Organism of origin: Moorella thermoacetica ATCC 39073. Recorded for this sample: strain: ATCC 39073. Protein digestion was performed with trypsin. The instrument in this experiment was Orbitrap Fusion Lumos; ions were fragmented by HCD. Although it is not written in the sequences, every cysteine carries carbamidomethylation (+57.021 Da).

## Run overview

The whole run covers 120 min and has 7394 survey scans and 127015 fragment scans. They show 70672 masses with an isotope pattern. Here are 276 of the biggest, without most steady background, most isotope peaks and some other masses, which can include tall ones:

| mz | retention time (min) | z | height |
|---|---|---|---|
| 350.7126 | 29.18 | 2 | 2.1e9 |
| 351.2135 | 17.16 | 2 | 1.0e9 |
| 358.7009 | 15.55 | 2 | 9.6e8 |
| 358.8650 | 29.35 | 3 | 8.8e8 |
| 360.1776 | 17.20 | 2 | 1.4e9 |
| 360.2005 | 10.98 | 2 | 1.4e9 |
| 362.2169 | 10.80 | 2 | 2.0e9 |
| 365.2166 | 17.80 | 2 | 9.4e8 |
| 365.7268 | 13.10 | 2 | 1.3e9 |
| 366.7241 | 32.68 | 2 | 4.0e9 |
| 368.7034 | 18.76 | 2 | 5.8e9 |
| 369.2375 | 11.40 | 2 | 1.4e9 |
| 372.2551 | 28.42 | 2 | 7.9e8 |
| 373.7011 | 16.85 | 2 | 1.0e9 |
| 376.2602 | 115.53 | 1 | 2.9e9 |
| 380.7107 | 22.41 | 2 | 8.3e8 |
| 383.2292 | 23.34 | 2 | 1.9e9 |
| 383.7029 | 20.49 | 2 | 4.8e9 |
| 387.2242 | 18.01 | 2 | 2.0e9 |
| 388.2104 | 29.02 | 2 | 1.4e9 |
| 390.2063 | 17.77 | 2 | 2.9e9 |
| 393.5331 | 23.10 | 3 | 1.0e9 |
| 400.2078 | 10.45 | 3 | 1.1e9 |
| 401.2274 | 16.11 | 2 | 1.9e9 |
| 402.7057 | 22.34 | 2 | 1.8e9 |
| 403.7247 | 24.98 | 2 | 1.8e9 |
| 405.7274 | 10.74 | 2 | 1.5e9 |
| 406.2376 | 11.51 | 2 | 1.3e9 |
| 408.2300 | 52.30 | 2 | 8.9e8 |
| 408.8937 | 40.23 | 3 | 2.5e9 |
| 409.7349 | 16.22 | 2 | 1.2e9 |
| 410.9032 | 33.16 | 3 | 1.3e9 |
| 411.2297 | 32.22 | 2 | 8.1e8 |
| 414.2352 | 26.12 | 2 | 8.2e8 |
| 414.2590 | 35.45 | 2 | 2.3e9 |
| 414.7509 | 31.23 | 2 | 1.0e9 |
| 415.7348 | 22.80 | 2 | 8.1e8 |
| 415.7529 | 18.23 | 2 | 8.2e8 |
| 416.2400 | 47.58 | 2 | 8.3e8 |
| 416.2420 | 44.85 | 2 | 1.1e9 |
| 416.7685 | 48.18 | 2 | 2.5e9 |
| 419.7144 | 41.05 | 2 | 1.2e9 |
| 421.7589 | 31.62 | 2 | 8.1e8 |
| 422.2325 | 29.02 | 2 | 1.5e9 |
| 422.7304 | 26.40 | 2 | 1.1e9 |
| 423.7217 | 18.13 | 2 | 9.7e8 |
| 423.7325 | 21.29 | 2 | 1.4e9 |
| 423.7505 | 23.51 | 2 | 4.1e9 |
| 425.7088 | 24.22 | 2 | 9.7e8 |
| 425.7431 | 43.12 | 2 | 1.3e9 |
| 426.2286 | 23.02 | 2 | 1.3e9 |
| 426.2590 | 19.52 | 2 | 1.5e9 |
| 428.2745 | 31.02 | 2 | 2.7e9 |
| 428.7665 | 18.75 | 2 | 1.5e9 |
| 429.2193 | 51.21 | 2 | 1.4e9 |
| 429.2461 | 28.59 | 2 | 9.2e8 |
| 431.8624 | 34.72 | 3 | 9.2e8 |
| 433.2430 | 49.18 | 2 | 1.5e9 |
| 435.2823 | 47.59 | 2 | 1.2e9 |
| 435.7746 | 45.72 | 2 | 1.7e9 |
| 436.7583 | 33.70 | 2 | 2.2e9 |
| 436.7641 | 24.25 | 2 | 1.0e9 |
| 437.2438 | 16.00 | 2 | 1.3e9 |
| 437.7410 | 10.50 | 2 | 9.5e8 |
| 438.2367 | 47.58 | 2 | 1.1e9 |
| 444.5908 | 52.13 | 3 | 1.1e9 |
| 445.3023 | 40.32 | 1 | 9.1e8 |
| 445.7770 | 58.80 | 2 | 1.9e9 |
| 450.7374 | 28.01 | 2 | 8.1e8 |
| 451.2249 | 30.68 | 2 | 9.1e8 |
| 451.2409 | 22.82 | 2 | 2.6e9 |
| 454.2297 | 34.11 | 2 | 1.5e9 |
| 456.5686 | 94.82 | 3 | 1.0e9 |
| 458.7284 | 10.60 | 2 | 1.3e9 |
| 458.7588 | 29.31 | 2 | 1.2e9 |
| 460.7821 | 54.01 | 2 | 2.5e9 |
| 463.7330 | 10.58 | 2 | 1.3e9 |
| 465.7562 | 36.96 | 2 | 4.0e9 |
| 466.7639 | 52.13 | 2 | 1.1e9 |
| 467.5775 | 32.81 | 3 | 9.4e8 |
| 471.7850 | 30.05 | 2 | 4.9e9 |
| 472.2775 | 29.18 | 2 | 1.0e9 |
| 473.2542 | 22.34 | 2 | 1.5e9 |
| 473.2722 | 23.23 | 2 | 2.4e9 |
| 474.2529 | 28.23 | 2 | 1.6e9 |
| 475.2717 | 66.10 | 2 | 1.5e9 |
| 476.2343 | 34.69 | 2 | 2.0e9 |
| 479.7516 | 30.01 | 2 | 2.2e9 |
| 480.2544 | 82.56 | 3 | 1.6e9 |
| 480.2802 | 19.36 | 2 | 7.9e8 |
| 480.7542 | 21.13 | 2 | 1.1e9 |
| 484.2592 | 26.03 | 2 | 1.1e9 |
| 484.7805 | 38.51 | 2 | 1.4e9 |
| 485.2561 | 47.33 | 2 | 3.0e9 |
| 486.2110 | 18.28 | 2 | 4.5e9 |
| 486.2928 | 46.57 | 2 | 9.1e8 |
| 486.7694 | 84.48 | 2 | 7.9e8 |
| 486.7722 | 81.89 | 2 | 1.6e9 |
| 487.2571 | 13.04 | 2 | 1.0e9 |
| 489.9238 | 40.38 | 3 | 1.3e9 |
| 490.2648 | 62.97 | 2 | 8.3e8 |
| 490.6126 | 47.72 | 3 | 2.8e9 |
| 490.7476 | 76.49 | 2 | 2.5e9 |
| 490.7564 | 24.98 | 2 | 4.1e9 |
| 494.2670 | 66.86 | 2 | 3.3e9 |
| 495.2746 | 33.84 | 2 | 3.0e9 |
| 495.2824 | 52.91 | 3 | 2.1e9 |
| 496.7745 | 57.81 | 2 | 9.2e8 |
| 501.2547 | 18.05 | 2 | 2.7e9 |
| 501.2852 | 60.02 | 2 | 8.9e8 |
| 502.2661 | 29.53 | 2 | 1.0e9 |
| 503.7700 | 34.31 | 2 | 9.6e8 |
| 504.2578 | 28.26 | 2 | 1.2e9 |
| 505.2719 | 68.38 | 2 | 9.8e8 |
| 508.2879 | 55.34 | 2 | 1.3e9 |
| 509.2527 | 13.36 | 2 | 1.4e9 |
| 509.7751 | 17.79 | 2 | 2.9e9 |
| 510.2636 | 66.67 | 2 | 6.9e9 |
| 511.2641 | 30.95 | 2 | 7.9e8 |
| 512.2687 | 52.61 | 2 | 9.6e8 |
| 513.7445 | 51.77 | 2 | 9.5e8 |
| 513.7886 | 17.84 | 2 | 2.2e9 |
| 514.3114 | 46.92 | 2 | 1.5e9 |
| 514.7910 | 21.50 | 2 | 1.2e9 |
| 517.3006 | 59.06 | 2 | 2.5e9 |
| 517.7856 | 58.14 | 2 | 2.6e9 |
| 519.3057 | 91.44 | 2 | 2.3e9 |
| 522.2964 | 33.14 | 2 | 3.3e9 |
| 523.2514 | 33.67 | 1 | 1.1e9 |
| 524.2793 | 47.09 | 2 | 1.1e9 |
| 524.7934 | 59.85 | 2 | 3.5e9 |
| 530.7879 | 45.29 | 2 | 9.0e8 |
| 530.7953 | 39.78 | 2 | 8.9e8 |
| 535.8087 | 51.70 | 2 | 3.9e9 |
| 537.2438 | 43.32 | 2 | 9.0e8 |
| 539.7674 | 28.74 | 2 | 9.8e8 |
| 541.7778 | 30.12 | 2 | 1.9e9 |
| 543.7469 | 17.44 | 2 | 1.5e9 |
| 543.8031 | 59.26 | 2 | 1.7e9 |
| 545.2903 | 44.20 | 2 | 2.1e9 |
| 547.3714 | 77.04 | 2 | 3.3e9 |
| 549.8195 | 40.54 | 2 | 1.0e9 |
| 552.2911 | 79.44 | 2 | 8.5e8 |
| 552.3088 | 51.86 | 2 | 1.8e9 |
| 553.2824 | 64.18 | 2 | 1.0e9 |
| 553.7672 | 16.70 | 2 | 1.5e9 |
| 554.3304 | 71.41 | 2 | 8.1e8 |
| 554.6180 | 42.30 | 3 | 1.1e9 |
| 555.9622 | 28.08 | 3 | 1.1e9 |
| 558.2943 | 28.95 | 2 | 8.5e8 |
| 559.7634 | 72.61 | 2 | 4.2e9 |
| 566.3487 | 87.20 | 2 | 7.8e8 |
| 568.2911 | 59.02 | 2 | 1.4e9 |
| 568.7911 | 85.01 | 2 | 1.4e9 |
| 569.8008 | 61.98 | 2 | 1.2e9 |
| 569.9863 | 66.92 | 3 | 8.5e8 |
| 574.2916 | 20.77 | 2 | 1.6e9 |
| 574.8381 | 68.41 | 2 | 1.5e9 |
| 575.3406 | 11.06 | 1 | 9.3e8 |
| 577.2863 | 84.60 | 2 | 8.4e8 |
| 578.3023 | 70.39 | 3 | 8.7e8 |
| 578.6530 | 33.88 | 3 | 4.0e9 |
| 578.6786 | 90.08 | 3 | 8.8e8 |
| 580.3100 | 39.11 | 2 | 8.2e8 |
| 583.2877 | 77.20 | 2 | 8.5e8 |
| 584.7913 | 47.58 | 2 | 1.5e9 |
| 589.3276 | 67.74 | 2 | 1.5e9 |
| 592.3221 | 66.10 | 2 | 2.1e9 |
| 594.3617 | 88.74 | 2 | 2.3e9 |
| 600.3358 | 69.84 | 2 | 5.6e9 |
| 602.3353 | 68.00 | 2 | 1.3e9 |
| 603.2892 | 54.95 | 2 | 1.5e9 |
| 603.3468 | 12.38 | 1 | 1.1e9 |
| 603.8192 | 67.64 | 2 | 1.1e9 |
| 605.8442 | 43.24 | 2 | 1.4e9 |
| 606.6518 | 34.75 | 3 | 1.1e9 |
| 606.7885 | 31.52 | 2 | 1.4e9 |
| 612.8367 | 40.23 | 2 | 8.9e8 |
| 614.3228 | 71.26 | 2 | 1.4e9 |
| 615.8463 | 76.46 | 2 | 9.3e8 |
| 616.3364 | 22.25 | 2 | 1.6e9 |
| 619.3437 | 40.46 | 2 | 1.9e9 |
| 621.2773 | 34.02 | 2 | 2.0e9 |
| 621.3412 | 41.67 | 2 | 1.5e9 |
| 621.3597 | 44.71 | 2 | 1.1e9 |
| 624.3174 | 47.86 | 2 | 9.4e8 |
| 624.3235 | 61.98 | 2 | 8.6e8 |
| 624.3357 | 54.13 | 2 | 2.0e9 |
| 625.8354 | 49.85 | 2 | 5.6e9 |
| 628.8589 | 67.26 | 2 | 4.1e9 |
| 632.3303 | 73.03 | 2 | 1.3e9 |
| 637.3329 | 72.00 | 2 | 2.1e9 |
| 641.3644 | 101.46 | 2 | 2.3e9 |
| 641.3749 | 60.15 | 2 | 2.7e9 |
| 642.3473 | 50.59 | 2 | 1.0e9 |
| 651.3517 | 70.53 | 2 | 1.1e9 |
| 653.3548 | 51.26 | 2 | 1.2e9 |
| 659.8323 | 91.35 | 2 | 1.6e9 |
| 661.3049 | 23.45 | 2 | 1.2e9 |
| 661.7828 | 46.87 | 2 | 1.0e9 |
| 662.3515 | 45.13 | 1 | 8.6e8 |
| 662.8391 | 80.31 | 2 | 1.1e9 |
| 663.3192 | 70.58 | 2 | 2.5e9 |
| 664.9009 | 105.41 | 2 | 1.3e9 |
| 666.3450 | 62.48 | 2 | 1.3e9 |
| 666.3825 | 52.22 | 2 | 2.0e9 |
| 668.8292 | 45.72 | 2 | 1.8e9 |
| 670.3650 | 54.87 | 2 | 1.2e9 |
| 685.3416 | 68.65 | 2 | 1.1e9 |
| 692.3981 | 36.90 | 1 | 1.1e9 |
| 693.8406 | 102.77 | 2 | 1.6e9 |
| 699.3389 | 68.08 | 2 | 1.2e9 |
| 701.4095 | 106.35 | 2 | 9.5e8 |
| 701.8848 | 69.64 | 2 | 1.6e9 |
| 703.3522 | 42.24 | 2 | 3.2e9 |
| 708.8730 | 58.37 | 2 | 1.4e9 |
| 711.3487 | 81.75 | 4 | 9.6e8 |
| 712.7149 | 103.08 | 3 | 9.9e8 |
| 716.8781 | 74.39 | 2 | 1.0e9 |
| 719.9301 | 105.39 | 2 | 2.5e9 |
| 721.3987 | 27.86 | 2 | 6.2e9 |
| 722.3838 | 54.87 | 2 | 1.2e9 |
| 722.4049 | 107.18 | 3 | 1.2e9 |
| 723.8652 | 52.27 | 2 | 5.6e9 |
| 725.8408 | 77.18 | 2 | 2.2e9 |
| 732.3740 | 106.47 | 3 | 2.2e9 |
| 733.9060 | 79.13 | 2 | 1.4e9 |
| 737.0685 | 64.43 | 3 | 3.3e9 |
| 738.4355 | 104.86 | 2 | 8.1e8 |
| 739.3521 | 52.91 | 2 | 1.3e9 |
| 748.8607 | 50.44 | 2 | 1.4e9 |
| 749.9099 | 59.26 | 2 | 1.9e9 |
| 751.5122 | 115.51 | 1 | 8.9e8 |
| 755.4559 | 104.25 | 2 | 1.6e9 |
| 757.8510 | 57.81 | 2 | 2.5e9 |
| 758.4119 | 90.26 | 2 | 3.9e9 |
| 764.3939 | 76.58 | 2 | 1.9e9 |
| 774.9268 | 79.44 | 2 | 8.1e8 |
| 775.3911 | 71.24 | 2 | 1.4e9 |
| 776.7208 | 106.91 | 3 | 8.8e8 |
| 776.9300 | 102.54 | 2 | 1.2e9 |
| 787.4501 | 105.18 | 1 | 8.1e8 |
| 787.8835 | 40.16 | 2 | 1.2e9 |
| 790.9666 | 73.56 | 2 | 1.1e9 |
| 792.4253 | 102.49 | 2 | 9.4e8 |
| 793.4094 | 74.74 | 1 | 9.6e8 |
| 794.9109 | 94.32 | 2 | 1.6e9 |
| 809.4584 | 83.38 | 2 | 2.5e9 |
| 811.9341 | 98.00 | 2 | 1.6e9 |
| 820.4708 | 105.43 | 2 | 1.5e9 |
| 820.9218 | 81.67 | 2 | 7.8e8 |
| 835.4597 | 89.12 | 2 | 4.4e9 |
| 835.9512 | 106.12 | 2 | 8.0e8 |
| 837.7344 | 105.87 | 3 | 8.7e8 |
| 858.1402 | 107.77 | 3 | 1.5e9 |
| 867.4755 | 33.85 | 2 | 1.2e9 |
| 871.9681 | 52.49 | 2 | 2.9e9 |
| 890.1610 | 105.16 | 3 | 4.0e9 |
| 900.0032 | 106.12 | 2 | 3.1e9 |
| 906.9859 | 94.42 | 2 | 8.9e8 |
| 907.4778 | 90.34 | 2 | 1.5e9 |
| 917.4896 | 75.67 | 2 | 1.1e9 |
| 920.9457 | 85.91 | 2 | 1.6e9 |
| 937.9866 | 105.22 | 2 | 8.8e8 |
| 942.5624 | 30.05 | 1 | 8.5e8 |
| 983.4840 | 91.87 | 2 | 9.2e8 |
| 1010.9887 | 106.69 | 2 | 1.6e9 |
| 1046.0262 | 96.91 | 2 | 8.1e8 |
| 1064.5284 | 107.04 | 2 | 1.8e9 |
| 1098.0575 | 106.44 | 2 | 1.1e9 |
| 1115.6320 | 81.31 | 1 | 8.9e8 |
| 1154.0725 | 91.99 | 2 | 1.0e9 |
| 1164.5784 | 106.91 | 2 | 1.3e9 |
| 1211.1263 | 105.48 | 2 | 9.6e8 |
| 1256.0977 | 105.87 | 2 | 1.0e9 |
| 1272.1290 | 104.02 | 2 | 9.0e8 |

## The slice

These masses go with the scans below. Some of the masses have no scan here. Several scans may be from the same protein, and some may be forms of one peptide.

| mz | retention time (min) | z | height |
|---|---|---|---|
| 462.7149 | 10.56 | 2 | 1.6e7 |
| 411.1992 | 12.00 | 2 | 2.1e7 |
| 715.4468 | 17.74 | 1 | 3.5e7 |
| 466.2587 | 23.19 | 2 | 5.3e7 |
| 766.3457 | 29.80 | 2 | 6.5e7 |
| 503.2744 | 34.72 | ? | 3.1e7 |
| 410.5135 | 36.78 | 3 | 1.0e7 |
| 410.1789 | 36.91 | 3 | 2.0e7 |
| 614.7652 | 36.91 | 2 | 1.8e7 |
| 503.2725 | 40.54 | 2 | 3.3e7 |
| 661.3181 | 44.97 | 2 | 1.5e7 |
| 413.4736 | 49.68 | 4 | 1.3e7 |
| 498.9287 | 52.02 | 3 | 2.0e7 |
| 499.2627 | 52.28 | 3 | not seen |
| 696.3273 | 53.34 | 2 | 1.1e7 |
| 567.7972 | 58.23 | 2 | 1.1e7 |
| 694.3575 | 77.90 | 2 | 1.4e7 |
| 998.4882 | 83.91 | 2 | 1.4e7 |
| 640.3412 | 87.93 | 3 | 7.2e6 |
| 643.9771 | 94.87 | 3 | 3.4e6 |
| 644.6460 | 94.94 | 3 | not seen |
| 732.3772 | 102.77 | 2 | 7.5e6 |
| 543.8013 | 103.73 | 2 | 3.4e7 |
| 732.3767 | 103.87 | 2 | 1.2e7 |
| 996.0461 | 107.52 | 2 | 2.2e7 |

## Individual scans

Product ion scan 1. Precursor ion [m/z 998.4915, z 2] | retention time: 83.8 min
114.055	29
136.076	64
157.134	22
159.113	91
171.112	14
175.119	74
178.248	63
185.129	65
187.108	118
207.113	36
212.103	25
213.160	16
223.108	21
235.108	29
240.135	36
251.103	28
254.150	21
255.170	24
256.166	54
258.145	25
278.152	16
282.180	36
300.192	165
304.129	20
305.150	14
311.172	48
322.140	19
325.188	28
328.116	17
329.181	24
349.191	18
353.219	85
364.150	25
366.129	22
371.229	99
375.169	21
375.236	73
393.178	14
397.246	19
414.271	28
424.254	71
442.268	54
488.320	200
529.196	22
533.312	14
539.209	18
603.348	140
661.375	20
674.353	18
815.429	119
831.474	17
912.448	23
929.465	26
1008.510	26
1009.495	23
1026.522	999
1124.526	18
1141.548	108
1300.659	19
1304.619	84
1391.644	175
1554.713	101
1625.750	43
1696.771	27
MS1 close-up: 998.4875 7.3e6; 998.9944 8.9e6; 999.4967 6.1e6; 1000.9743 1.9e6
Ions assigned: {"136.076": "imm(Y)", "157.134": "int LA-CO", "159.113": "a2", "175.119": "y1", "185.129": "int LA", "187.108": "b2", "207.113": "int AY-CO", "212.103": "int PN", "213.160": "int VL", "223.108": "int YS-CO", "235.108": "int AY", "251.103": "int YS", "256.166": "int LAA", "282.180": "b3-H2O", "300.192": "b3", "304.129": "int AYS-H2O", "322.140": "int AYS", "328.116": "int PDD", "353.219": "b4-H2O", "366.129": "int SYD", "371.229": "b4", "375.236": "y3", "393.178": "int AAYS", "414.271": "a5", "424.254": "b5-H2O", "442.268": "b5", "488.320": "y4", "529.196": "int YSYD", "539.209": "int PNPDD", "603.348": "y5", "674.353": "b7-H2O", "815.429": "y7", "912.448": "y8-NH3", "929.465": "y8", "1008.510": "y9-H2O", "1009.495": "y9-NH3", "1026.522": "y9", "1124.526": "y10-NH3", "1141.548": "y10", "1304.619": "y11", "1391.644": "y12", "1554.713": "y13", "1625.750": "y14", "1696.771": "y15"}
Plausible peptides:
1. SVLAAYSYDPNPDDISIR | 35%
2. SVLAAYSYDPNPDDISLR | 30%
3. SVLAAYSYDPNPDDLSIR | 30%
These differ only by I and L, which have the same mass.
From: Citrate synthase (Moth_1122, Q2RJF3)

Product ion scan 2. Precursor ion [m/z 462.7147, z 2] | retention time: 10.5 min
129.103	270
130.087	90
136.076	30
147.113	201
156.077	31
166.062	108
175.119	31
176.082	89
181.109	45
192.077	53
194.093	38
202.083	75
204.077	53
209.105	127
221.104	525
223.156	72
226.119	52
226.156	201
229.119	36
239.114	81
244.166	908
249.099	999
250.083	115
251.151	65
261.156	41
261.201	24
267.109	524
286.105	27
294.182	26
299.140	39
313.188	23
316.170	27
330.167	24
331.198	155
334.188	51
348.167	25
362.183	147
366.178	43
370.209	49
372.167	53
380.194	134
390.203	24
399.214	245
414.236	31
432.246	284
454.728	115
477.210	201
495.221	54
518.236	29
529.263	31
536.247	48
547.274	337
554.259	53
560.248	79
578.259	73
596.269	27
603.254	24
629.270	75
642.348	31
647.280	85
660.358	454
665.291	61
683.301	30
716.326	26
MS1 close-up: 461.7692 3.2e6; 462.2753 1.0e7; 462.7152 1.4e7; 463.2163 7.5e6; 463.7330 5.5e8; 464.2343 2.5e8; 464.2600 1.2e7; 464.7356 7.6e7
Ions assigned: {"129.103": "y1-H2O", "130.087": "y1-NH3", "136.076": "imm(Y)", "147.113": "y1", "181.109": "a2", "209.105": "b2", "261.156": "y2", "372.167": "b3", "390.203": "y3", "716.326": "y5"}
Plausible peptides:
1. AHYYENK | 90%
From: Citrate synthase (Moth_1122, Q2RJF3)

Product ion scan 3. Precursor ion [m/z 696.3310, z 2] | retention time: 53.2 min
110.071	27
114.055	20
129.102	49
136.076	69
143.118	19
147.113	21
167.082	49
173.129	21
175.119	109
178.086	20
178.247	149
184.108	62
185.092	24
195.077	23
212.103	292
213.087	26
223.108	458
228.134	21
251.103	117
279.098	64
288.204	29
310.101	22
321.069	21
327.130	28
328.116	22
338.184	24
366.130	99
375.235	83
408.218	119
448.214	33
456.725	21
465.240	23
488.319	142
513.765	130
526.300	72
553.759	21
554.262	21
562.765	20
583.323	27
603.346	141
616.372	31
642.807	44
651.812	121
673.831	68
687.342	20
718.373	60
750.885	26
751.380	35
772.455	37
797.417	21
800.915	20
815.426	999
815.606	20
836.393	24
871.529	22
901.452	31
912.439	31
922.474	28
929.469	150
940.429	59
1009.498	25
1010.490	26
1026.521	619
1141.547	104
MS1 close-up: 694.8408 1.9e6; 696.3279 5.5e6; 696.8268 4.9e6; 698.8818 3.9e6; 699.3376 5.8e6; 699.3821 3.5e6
Ions assigned: {"136.076": "imm(Y)", "175.119": "y1", "184.108": "int PN-CO", "185.092": "int DP-CO", "212.103": "int PN", "213.087": "int DP", "223.108": "a2", "251.103": "b2", "279.098": "int YD", "288.204": "y2", "327.130": "int DPN", "328.116": "int PDD", "366.130": "b3", "375.235": "y3", "408.218": "y7 2+", "456.725": "y8-NH3 2+", "465.240": "y8 2+", "488.319": "y4", "513.765": "y9 2+", "562.765": "y10-NH3 2+", "603.346": "y5", "718.373": "y6", "797.417": "y7-H2O", "815.426": "y7", "912.439": "y8-NH3", "929.469": "y8", "1009.498": "y9-NH3", "1026.521": "y9", "1141.547": "y10"}
Plausible peptides:
1. SYDPNPDDISIR | 40%
2. SYDPNPDDISLR | 40%
3. SYDPNPDDLSIR | 10%
These differ only by I and L, which have the same mass.
From: Citrate synthase (Moth_1122, Q2RJF3)

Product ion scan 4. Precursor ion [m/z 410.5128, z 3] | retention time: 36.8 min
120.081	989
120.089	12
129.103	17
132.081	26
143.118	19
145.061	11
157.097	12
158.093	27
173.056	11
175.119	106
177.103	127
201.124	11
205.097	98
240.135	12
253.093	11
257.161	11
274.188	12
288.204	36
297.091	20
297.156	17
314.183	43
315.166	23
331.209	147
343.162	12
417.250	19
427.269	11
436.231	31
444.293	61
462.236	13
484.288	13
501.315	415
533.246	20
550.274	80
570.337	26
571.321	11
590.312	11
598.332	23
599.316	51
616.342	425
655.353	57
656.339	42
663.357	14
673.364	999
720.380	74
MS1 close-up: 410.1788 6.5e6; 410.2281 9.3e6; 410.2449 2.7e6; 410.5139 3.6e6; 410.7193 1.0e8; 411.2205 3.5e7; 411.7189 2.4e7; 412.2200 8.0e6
Ions assigned: no assignments
Plausible peptides: unassigned

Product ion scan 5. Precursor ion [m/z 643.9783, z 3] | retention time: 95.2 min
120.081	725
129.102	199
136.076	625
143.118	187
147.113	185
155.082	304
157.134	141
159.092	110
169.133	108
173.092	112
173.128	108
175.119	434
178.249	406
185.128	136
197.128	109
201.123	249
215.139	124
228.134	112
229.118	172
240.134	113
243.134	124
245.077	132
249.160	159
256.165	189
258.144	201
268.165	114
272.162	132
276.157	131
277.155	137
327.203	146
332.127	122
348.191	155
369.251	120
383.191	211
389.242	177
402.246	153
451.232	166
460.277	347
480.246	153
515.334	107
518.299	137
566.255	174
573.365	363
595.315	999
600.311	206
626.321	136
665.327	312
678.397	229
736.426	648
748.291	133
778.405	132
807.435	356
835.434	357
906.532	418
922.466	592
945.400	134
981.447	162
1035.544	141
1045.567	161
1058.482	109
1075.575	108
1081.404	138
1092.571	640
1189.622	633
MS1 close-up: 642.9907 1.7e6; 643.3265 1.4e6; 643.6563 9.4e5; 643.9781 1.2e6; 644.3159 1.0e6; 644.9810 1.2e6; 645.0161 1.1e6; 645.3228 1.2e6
Ions assigned: {"120.081": "imm(F)", "129.102": "y1-H2O", "136.076": "imm(Y)", "147.113": "y1", "240.134": "b2-H2O", "258.144": "b2", "276.157": "y2", "348.191": "int YLA", "389.242": "y3", "460.277": "y4", "518.299": "y9-H2O 2+", "573.365": "y5", "736.426": "y6", "748.291": "b6", "906.532": "y8", "1081.404": "b9"}
Plausible peptides:
1. EKDMEDEFGLYLAIEK | 99%
From: Citrate synthase (Moth_1122, Q2RJF3)

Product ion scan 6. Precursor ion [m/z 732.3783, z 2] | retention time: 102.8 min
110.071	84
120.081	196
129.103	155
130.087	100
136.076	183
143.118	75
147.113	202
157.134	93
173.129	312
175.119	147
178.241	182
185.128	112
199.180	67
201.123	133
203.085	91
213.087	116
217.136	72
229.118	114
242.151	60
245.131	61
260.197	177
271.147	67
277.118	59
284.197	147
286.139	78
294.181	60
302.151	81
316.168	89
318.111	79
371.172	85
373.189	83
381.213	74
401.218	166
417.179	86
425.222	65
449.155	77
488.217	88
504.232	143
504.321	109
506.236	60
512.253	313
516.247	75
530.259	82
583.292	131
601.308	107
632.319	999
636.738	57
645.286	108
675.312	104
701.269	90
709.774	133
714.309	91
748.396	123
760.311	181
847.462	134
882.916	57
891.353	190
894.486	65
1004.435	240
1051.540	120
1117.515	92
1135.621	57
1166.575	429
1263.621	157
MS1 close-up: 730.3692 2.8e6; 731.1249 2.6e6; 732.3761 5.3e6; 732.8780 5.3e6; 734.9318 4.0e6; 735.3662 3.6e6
Ions assigned: {"120.081": "imm(F)", "129.103": "y1-H2O", "130.087": "y1-NH3", "147.113": "y1", "173.129": "a2", "201.123": "b2", "260.197": "y2", "417.179": "int PDGF", "504.321": "y4", "516.247": "int PDGFV", "632.319": "y11 2+", "645.286": "int PDGFVE", "748.396": "y6", "847.462": "y7", "1051.540": "y9", "1166.575": "y10", "1263.621": "y11"}
Plausible peptides:
1. SLPDGFVEDMILK | 99%
From: Citrate synthase (Moth_1122, Q2RJF3)

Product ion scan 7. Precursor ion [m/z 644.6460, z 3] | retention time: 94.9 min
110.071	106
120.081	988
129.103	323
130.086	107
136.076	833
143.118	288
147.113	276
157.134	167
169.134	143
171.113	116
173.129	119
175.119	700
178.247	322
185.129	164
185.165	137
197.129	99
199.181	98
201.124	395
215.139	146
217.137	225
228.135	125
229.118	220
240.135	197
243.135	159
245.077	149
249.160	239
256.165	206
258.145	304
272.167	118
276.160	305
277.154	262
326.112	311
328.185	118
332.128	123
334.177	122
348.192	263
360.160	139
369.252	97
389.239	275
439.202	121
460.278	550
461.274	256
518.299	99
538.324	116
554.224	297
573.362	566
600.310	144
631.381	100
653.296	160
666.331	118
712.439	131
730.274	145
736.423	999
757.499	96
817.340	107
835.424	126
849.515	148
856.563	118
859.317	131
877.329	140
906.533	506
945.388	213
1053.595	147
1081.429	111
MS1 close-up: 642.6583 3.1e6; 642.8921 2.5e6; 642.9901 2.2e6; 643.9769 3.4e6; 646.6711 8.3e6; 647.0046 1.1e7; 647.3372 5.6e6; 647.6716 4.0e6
Ions assigned: {"120.081": "imm(F)", "129.103": "y1-H2O", "130.086": "y1-NH3", "136.076": "imm(Y)", "143.118": "int GL-CO", "147.113": "y1", "157.134": "int LA-CO", "171.113": "int GL", "185.129": "int LA", "215.139": "int IE-CO", "240.135": "b2-H2O", "243.135": "int IE", "245.077": "int ED", "249.160": "int LY-CO", "258.145": "b2", "276.160": "y2", "277.154": "int LY", "334.177": "int GLY", "348.192": "int YLA", "389.239": "y3", "460.278": "y4", "461.274": "int LYLA", "518.299": "y9-H2O 2+", "573.362": "y5", "730.274": "b6-H2O", "736.423": "y6", "849.515": "y7", "859.317": "b7-H2O", "877.329": "b7", "906.533": "y8", "1053.595": "y9", "1081.429": "b9"}
Plausible peptides:
1. EKDMEDEFGLYLAIEK with an M+2 precursor | 99%
From: Citrate synthase (Moth_1122, Q2RJF3)

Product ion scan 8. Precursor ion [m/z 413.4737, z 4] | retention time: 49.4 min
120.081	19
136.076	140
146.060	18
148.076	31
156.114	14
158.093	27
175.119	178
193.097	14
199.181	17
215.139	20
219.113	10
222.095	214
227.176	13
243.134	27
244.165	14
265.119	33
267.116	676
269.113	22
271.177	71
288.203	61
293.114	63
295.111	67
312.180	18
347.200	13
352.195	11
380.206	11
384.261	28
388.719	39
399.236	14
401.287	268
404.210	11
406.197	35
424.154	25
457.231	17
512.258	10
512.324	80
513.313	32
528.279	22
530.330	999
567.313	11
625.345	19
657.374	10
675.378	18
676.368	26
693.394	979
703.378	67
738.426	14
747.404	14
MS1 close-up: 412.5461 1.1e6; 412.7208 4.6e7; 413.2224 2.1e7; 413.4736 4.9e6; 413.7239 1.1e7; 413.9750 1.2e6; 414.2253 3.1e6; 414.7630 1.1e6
Ions assigned: {"120.081": "imm(F)", "158.093": "y1-NH3", "175.119": "y1", "312.180": "y2", "399.236": "b3", "457.231": "b7 2+", "512.258": "y4", "528.279": "b4", "625.345": "y5", "738.426": "y6"}
Plausible peptides:
1. RLEEFTHLLAEHR | 90%
From: Citrate synthase (Moth_1122, Q2RJF3)

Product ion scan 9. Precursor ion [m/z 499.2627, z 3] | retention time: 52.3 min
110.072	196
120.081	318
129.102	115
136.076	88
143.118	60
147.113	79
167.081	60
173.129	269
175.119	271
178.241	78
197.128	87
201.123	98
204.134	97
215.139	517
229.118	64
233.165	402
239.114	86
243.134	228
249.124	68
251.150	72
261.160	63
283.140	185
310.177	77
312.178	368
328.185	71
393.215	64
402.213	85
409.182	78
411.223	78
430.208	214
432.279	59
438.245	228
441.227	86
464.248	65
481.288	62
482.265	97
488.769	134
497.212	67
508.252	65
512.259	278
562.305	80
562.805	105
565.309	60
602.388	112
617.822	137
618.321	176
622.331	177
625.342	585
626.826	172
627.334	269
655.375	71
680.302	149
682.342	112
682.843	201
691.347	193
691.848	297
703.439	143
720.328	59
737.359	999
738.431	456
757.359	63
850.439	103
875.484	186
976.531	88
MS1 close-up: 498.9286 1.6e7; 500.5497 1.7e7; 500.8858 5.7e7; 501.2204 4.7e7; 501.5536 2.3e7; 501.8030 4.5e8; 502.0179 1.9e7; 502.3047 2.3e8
Ions assigned: {"110.072": "imm(H)", "120.081": "imm(F)", "175.119": "y1", "215.139": "a2", "239.114": "int TH", "243.134": "b2", "249.124": "int FT", "251.150": "int HL", "312.178": "y2", "438.245": "y7 2+", "488.769": "y8 2+", "512.259": "y4", "562.305": "y9 2+", "562.805": "y9 2+ iso1", "617.822": "y10-H2O 2+", "618.321": "y10-H2O 2+ iso1", "625.342": "y5", "626.826": "y10 2+", "682.342": "y11-H2O 2+", "682.843": "y11-H2O 2+ iso1", "691.347": "y11 2+", "691.848": "y11 2+ iso1", "738.431": "y6", "757.359": "b6", "875.484": "y7", "976.531": "y8"}
Plausible peptides:
1. LEEFTHLLAEHR with an M+1 precursor | 99%
From: Citrate synthase (Moth_1122, Q2RJF3)

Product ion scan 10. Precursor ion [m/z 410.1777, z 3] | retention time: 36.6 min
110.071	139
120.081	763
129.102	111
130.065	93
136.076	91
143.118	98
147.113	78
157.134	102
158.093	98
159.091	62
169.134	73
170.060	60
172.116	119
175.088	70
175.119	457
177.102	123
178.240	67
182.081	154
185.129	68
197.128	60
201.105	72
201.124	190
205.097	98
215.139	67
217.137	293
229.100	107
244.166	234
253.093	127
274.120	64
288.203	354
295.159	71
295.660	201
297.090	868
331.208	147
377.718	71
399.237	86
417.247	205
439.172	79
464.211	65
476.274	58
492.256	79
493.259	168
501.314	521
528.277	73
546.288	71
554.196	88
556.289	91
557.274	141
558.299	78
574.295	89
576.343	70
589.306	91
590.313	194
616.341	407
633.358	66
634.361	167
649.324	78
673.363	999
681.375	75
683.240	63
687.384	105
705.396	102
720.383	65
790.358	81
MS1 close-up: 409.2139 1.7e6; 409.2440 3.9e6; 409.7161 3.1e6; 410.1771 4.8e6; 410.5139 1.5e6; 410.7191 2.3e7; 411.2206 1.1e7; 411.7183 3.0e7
Ions assigned: {"110.071": "imm(H)", "158.093": "y1-NH3", "159.091": "imm(W)", "175.119": "y1", "274.120": "a2", "288.203": "y2", "399.237": "y3-H2O", "417.247": "y3", "439.172": "b3", "464.211": "y7 2+", "528.277": "y4-H2O", "546.288": "y4", "554.196": "b4", "683.240": "b5", "790.358": "y6"}
Plausible peptides:
1. DWHDEEELR | 99%
From: Citrate synthase (Moth_1122, Q2RJF3)

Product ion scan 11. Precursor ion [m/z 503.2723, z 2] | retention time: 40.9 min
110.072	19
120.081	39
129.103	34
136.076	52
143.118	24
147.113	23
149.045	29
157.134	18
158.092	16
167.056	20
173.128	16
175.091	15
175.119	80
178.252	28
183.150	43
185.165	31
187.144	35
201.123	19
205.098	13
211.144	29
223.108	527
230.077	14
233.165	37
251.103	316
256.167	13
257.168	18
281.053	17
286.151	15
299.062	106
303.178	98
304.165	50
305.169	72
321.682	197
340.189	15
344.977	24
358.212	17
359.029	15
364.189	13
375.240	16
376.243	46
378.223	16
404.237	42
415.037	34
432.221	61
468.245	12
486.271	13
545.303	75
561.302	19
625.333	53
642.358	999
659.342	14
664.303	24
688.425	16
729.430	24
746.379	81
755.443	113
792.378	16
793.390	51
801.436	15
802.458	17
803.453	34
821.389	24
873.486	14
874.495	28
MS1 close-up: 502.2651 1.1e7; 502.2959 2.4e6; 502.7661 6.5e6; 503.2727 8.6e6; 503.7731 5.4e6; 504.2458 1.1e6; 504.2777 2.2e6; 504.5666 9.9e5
Ions assigned: {"136.076": "imm(Y)", "158.092": "y1-NH3", "175.119": "y1", "183.150": "int IP-CO", "211.144": "int IP", "223.108": "a2", "251.103": "b2", "286.151": "y2-NH3", "303.178": "y2", "321.682": "y5 2+", "340.189": "int PLE", "364.189": "b3", "378.223": "y6 2+", "432.221": "y3", "468.245": "int PLEQ", "545.303": "y4", "625.333": "y5-NH3", "642.358": "y5", "755.443": "y6"}
Plausible peptides:
1. SYIPLEQR | 99%
From: Citrate synthase (Moth_1122, Q2RJF3)

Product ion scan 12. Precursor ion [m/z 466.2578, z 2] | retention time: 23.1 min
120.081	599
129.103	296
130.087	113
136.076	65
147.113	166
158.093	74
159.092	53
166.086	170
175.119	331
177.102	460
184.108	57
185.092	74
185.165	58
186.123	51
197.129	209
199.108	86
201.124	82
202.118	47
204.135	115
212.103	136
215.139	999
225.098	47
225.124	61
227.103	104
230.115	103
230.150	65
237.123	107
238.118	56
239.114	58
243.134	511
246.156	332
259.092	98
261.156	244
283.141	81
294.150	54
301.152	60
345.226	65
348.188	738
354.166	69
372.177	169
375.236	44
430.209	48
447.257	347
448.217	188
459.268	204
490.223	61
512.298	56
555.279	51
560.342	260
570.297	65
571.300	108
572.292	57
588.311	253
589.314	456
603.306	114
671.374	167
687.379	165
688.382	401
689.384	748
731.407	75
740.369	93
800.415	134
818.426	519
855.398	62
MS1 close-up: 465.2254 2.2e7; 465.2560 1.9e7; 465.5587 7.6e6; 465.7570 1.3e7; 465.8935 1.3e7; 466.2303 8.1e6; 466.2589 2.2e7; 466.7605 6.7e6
Ions assigned: {"129.103": "y1-H2O", "130.087": "y1-NH3", "147.113": "y1", "166.086": "y4-NH3 2+", "186.123": "y2-H2O", "204.135": "y2", "215.139": "a2", "225.124": "b2-H2O", "243.134": "b2", "259.092": "int EE", "261.156": "y3", "301.152": "int VSGG", "348.188": "y4", "354.166": "b3-H2O", "372.177": "b3", "447.257": "y5", "560.342": "y6", "689.384": "y7", "800.415": "y8-H2O", "818.426": "y8"}
Plausible peptides:
1. IEELVSGGK | 99%
From: Citrate synthase (Moth_1122, Q2RJF3)
Likely also present: ELVENAVR/2 at m/z 465.26, with y1 175.119, y3 345.226, y4 459.268, y5 588.311, y6 687.379

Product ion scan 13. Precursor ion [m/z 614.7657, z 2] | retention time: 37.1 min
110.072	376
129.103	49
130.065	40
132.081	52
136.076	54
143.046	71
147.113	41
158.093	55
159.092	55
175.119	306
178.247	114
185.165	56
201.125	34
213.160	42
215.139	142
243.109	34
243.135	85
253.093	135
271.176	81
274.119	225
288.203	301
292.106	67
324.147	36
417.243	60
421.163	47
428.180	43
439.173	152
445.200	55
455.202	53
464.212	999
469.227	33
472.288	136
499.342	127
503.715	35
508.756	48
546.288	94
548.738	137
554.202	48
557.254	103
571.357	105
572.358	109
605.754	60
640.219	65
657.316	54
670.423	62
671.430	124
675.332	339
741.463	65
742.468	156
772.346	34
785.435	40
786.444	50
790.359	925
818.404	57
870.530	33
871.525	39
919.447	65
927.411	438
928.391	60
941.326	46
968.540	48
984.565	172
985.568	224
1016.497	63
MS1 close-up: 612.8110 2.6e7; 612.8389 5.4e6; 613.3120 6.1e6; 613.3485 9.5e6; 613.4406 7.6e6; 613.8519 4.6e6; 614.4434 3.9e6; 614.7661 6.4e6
The same neutral mass as scan 10, in a different charge state and at about the same time. The peaks in common include scan 10's b3, b4, y1, y2, y3, y4, y6 and y7 2+.
Ions assigned: {"110.072": "imm(H)", "158.093": "y1-NH3", "159.092": "imm(W)", "175.119": "y1", "253.093": "int HD", "271.176": "y2-NH3", "274.119": "a2", "288.203": "y2", "324.147": "int WH", "417.243": "y3", "421.163": "b3-H2O", "439.173": "b3", "464.212": "y7 2+", "546.288": "y4", "548.738": "y8-NH3 2+", "554.202": "b4", "557.254": "y8 2+", "657.316": "y5-H2O", "675.332": "y5", "772.346": "y6-H2O", "790.359": "y6", "927.411": "y7", "941.326": "b7"}
Plausible peptides:
1. DWHDEEELR | 99%
From: Citrate synthase (Moth_1122, Q2RJF3)
Likely also present: LEGGQAVVPTVR/2 at m/z 613.35, with b2 243.135, y4 472.288, y5 571.357, y6 670.423, y7 741.463

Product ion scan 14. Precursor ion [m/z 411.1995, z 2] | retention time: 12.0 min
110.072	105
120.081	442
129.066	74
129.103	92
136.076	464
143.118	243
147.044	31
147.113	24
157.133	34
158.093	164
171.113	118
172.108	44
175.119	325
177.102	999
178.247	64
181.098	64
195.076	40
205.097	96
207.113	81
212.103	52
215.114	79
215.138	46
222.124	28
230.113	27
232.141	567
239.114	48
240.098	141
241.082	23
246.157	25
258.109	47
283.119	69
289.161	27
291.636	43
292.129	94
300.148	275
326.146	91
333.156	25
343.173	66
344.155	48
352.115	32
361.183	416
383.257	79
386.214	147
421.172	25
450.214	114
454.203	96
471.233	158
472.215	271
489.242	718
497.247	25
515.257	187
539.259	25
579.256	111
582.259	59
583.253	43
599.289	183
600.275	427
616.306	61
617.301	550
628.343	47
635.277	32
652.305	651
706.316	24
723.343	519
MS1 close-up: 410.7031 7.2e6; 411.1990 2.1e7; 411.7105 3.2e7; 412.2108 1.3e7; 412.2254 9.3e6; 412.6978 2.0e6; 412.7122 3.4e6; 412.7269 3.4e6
Ions assigned: {"120.081": "imm(F)", "158.093": "y1-NH3", "175.119": "y1", "177.102": "a2", "205.097": "b2", "215.114": "y2-NH3", "230.113": "int QE-CO", "232.141": "y2", "240.098": "int QE-H2O", "258.109": "int QE", "300.148": "y5-H2O 2+", "333.156": "b3", "343.173": "y3-H2O", "344.155": "y3-NH3", "361.183": "y3", "471.233": "y4-H2O", "472.215": "y4-NH3", "489.242": "y4", "599.289": "y5-H2O", "600.275": "y5-NH3", "617.301": "y5"}
Plausible peptides:
1. GFQQEGR | 99%
From: Citrate synthase (Moth_1122, Q2RJF3)

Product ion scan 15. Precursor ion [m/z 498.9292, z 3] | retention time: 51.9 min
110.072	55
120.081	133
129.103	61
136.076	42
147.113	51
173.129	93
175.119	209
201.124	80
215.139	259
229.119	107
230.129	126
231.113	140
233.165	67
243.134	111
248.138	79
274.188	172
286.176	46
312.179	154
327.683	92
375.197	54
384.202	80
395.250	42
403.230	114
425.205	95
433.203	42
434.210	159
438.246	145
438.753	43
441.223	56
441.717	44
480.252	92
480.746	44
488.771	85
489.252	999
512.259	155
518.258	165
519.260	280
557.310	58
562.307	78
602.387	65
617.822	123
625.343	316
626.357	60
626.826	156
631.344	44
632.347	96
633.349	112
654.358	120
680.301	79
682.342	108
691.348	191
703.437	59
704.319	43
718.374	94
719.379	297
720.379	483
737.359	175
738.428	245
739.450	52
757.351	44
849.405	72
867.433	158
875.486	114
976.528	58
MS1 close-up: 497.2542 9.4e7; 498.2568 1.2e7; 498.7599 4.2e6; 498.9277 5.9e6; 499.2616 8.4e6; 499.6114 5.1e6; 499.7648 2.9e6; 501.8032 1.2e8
Compared with scan 8, this peptide measures about 156.10 Da lighter. Shared peaks include scan 8's y1, y2, y4, y5 and y6. Shifted by that mass: that scan's b3 to 243.134 (b2 here).
Ions assigned: {"110.072": "imm(H)", "120.081": "imm(F)", "175.119": "y1", "215.139": "a2", "243.134": "b2", "312.179": "y2", "438.246": "y7 2+", "441.223": "y3", "488.771": "y8 2+", "512.259": "y4", "562.307": "y9 2+", "617.822": "y10-H2O 2+", "625.343": "y5", "626.826": "y10 2+", "682.342": "y11-H2O 2+", "691.348": "y11 2+", "738.428": "y6", "757.351": "b6", "875.486": "y7", "976.528": "y8"}
Plausible peptides:
1. LEEFTHLLAEHR | 99%
From: Citrate synthase (Moth_1122, Q2RJF3)

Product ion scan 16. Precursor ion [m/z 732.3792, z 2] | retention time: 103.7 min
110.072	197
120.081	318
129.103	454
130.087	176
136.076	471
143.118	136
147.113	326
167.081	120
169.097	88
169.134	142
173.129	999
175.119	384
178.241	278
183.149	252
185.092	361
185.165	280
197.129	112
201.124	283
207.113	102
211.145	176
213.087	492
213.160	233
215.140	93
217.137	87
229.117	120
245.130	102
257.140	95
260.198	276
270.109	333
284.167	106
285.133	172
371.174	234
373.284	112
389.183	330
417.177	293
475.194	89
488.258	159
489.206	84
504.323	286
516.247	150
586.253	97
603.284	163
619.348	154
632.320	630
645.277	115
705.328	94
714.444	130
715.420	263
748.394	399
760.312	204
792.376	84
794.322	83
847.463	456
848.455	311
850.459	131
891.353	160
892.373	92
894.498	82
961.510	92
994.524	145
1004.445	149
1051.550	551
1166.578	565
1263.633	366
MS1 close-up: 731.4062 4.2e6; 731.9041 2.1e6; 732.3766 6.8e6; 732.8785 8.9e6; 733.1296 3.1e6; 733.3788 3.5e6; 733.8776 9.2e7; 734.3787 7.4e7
The same precursor as scan 6. Shared peaks include that scan's y2, y4, y6, y7, y9, y10, y11 and y11 2+.
Ions assigned: {"120.081": "imm(F)", "129.103": "y1-H2O", "130.087": "y1-NH3", "147.113": "y1", "173.129": "a2", "183.149": "int LP-CO", "185.092": "int PD-CO", "201.124": "b2", "211.145": "int LP", "213.087": "int PD", "217.137": "int MI-CO", "229.117": "int VE", "245.130": "int MI", "260.198": "y2", "270.109": "int PDG", "373.284": "y3", "417.177": "int PDGF", "489.206": "int EDMI", "504.323": "y4", "516.247": "int PDGFV", "619.348": "y5", "632.320": "y11 2+", "748.394": "y6", "847.463": "y7", "994.524": "y8", "1051.550": "y9", "1166.578": "y10", "1263.633": "y11"}
Plausible peptides:
1. SLPDGFVEDMILK | 99%
From: Citrate synthase (Moth_1122, Q2RJF3)

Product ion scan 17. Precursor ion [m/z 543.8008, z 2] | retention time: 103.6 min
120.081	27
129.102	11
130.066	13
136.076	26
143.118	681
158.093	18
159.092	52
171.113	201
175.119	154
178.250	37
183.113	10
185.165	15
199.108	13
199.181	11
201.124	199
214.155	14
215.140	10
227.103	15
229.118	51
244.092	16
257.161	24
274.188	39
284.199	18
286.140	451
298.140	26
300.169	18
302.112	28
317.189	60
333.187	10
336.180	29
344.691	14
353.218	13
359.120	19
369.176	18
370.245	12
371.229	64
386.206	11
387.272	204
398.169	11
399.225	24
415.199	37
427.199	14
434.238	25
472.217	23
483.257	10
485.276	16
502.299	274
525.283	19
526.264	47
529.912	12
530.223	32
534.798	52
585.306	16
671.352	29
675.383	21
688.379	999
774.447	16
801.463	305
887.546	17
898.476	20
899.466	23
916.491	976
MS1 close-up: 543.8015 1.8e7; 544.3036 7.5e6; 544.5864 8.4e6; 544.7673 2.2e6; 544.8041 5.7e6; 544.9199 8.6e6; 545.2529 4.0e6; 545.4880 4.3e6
Ions assigned: {"143.118": "a2", "158.093": "y1-NH3", "159.092": "imm(W)", "171.113": "b2", "175.119": "y1", "201.124": "int ID-CO", "229.118": "int ID", "257.161": "y2-NH3", "274.188": "y2", "286.140": "b3", "300.169": "int IW", "302.112": "int WD", "336.180": "y5-NH3 2+", "344.691": "y5 2+", "370.245": "y3-NH3", "371.229": "a4", "387.272": "y3", "399.225": "b4", "415.199": "int DIW", "485.276": "y4-NH3", "502.299": "y4", "530.223": "int DIWD", "534.798": "p-H2O 2+", "585.306": "b5", "671.352": "y5-NH3", "688.379": "y5", "801.463": "y6", "898.476": "y7-H2O", "899.466": "y7-NH3", "916.491": "y7"}
Plausible peptides:
1. GIDIWDIVR | 99%
From: Citrate synthase (Moth_1122, Q2RJF3)

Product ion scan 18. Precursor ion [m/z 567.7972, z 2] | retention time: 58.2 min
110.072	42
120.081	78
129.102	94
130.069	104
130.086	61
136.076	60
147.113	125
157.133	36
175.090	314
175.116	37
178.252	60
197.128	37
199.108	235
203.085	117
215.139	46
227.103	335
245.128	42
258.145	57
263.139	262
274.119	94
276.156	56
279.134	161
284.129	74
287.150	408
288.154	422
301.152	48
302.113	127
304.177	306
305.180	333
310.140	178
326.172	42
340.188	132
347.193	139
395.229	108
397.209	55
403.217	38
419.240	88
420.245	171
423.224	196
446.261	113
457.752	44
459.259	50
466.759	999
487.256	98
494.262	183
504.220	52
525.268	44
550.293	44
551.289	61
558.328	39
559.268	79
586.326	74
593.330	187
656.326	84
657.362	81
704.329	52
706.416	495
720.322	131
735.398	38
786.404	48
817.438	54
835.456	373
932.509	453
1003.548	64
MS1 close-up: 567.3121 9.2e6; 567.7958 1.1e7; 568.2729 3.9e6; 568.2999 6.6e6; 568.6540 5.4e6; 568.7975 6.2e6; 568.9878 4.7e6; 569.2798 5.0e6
Ions assigned: {"120.081": "imm(F)", "129.102": "y1-H2O", "130.086": "y1-NH3", "147.113": "y1", "175.090": "a2", "199.108": "int PE-CO", "203.085": "b2", "227.103": "int PE", "258.145": "y2-H2O", "276.156": "y2", "340.188": "int PEL", "347.193": "y3", "446.261": "y4", "457.752": "y8-H2O 2+", "466.759": "y8 2+", "487.256": "int PELF", "586.326": "int PELFV", "593.330": "y5", "657.362": "int PELFVA", "706.416": "y6", "835.456": "y7", "932.509": "y8", "1003.548": "y9"}
Plausible peptides:
1. MAPELFVAEK | 99%
From: Citrate synthase (Moth_1122, Q2RJF3)

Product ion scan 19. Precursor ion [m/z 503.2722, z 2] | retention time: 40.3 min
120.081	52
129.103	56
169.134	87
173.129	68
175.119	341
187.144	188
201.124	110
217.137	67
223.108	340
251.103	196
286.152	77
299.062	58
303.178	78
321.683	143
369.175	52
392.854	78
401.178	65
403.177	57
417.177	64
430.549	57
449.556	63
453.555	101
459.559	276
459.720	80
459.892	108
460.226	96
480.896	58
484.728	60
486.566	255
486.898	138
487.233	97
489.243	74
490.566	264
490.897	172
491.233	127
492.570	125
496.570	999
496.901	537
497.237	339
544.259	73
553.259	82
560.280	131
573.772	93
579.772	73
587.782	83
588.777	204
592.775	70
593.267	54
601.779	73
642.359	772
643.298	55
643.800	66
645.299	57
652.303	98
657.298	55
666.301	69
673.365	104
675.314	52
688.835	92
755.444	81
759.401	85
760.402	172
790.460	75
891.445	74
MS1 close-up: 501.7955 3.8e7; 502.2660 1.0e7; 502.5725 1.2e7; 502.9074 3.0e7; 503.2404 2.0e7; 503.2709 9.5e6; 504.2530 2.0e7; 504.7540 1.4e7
Same precursor as scan 11. Recurring here: scan 11's b2, y1, y2, y5, y5 2+ and y6.
Ions assigned: {"175.119": "y1", "223.108": "a2", "251.103": "b2", "286.152": "y2-NH3", "303.178": "y2", "321.683": "y5 2+", "642.359": "y5", "755.444": "y6"}
Plausible peptides:
1. SYIPLEQR | 90%
From: Citrate synthase (Moth_1122, Q2RJF3)

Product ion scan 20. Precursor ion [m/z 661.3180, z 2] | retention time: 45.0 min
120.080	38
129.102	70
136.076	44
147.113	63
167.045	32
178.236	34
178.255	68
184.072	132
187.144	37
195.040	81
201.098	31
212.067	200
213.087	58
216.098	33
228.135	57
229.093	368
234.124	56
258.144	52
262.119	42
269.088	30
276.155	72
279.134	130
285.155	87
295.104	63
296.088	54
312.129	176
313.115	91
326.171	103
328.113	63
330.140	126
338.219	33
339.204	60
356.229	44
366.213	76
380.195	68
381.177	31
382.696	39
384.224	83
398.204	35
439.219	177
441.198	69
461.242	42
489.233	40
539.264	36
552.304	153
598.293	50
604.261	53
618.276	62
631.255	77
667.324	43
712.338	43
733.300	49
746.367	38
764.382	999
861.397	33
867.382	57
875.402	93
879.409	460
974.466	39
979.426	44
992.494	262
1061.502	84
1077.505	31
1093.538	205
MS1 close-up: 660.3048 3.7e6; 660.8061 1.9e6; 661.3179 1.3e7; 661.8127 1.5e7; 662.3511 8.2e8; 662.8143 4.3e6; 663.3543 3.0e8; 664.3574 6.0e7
Ions assigned: {"129.102": "y1-H2O", "136.076": "imm(Y)", "147.113": "y1", "201.098": "a2", "212.067": "b2-NH3", "213.087": "int DP", "216.098": "int NT", "229.093": "b2", "258.144": "y2-H2O", "276.155": "y2", "312.129": "b3-H2O", "313.115": "b3-NH3", "326.171": "int IDP", "328.113": "int DPD", "330.140": "b3", "382.696": "y6 2+", "439.219": "y3", "441.198": "int IDPD", "489.233": "int PDLY", "552.304": "y4", "618.276": "int PDLYE", "667.324": "y5", "746.367": "y6-H2O", "764.382": "y6", "861.397": "y7-H2O", "879.409": "y7", "992.494": "y8", "1093.538": "y9"}
Plausible peptides:
1. NNTIDPDLYEK | 99%
From: Citrate synthase (Moth_1122, Q2RJF3)
Likely also present: NFSVYNPDNPR/2 at m/z 661.81, with b2 262.119, y5 598.293, y6 712.338, y7 875.402, y8 974.466, y9 1061.502

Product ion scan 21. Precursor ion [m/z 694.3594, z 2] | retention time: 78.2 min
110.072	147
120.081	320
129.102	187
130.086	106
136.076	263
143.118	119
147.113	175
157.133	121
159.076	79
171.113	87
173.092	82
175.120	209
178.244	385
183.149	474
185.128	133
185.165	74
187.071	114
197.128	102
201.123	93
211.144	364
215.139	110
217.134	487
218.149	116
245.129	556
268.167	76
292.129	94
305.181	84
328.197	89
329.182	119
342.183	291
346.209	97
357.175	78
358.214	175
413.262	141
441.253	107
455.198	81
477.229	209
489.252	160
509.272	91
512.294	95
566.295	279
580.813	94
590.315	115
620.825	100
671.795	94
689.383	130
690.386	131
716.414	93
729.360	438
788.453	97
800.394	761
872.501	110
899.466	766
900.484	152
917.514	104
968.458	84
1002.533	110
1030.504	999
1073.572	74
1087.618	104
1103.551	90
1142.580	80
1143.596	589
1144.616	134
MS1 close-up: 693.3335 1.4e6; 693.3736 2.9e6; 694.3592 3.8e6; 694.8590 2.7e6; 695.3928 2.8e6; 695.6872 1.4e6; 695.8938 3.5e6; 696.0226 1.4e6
Ions assigned: {"120.081": "imm(F)", "129.102": "y1-H2O", "130.086": "y1-NH3", "136.076": "imm(Y)", "143.118": "int VA-CO", "147.113": "y1", "171.113": "int VA", "183.149": "int PI-CO", "201.123": "y2-NH3", "211.144": "int PI", "217.134": "a2", "218.149": "y2", "245.129": "b2", "292.129": "int YQ", "328.197": "y3-H2O", "329.182": "y3-NH3", "342.183": "int PIM", "346.209": "y3", "358.214": "b3", "441.253": "int PIMV", "489.252": "b4", "509.272": "y4", "512.294": "int PIMVA", "566.295": "y5", "620.825": "y11 2+", "729.360": "y6", "800.394": "y7", "899.466": "y8", "1030.504": "y9", "1143.596": "y10"}
Plausible peptides:
1. FPIMVAYGYQAK | 99%
From: Citrate synthase (Moth_1122, Q2RJF3)

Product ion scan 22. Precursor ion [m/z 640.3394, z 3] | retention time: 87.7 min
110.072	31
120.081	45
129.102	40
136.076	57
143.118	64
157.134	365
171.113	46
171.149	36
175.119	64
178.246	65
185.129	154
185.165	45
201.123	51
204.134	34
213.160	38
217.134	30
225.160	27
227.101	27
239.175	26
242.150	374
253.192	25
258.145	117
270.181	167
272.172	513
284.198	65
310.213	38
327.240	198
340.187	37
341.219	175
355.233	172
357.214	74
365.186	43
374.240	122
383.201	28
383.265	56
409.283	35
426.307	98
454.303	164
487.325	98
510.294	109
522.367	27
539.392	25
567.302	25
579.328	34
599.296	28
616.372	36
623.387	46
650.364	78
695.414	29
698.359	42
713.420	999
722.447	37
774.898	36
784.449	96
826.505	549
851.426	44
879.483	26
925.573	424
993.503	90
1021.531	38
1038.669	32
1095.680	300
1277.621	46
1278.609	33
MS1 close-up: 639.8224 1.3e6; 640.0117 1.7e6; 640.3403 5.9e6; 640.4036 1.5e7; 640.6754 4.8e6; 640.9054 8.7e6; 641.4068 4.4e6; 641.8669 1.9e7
Ions assigned: {"110.072": "imm(H)", "136.076": "imm(Y)", "175.119": "y1", "258.145": "b3", "272.172": "y2", "774.898": "y14 2+", "851.426": "y7", "1021.531": "y9"}
Plausible peptides:
1. SGLIYGIGHAVYTLSDPR | 90%
From: Citrate synthase (Moth_1122, Q2RJF3)

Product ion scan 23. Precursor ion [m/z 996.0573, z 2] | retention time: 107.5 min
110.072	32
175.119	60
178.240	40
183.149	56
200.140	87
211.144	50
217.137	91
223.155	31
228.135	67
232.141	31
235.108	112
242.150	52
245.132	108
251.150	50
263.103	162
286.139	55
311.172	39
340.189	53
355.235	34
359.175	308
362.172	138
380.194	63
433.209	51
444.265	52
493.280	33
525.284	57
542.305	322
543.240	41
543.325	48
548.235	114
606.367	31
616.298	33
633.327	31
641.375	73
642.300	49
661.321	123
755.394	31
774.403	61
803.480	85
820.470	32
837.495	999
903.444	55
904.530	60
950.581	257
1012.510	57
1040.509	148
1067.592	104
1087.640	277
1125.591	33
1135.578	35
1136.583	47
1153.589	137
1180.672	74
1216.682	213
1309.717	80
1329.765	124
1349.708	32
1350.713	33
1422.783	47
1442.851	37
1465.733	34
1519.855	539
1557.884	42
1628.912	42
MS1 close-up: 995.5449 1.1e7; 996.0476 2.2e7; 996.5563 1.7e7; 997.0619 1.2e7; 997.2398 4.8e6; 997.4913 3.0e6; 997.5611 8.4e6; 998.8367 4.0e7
Ions assigned: {"175.119": "y1", "217.137": "a2", "245.132": "b2", "340.189": "int PIE", "359.175": "b3", "362.172": "int YTP", "803.480": "y7", "904.530": "y8", "1067.592": "y9", "1180.672": "y10", "1309.717": "y11", "1519.855": "y13"}
Plausible peptides:
1. MLNIPIELYTPIFAISR | 99%
From: Citrate synthase (Moth_1122, Q2RJF3)

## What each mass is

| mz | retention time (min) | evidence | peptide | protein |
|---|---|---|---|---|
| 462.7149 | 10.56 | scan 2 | AHYYENK | Citrate synthase (Q2RJF3) |
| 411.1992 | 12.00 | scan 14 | GFQQEGR | Citrate synthase (Q2RJF3) |
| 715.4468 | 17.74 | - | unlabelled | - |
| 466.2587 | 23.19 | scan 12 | IEELVSGGK | Citrate synthase (Q2RJF3) |
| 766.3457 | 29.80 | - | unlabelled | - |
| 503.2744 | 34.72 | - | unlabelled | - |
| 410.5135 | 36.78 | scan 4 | unlabelled | - |
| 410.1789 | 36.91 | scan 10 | DWHDEEELR | Citrate synthase (Q2RJF3) |
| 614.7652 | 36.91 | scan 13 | DWHDEEELR | Citrate synthase (Q2RJF3) |
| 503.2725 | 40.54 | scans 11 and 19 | SYIPLEQR | Citrate synthase (Q2RJF3) |
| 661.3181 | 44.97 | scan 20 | NNTIDPDLYEK | Citrate synthase (Q2RJF3) |
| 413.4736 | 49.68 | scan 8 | RLEEFTHLLAEHR | Citrate synthase (Q2RJF3) |
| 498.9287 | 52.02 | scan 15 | LEEFTHLLAEHR | Citrate synthase (Q2RJF3) |
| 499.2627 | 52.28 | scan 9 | LEEFTHLLAEHR with an M+1 precursor | Citrate synthase (Q2RJF3) |
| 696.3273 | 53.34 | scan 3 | SYDPNPDDISIR (I or L uncertain) | Citrate synthase (Q2RJF3) |
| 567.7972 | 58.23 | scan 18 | MAPELFVAEK | Citrate synthase (Q2RJF3) |
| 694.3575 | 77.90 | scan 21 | FPIMVAYGYQAK | Citrate synthase (Q2RJF3) |
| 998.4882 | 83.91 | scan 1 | SVLAAYSYDPNPDDISIR (I or L uncertain) | Citrate synthase (Q2RJF3) |
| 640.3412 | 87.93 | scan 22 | SGLIYGIGHAVYTLSDPR | Citrate synthase (Q2RJF3) |
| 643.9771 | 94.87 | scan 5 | EKDMEDEFGLYLAIEK | Citrate synthase (Q2RJF3) |
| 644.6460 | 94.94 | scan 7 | EKDMEDEFGLYLAIEK with an M+2 precursor | Citrate synthase (Q2RJF3) |
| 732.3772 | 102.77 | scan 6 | SLPDGFVEDMILK | Citrate synthase (Q2RJF3) |
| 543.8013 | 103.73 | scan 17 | GIDIWDIVR | Citrate synthase (Q2RJF3) |
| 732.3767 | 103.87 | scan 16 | SLPDGFVEDMILK | Citrate synthase (Q2RJF3) |
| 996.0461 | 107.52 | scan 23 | MLNIPIELYTPIFAISR | Citrate synthase (Q2RJF3) |

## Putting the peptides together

- Scans 1, 2, 3, 5, 6, 7, 8, 9, 10, 11, 12, 13, 14, 15, 16, 17, 18, 19, 20, 21, 22 and 23: 17 peptides of Citrate synthase (Moth_1122, Q2RJF3). These scans cover residues 17-27, 73-88, 108-133, 146-163, 176-194, 295-303, 318-335, 349-374, 394-410, 419-427 and 441-448 of its 448 residues.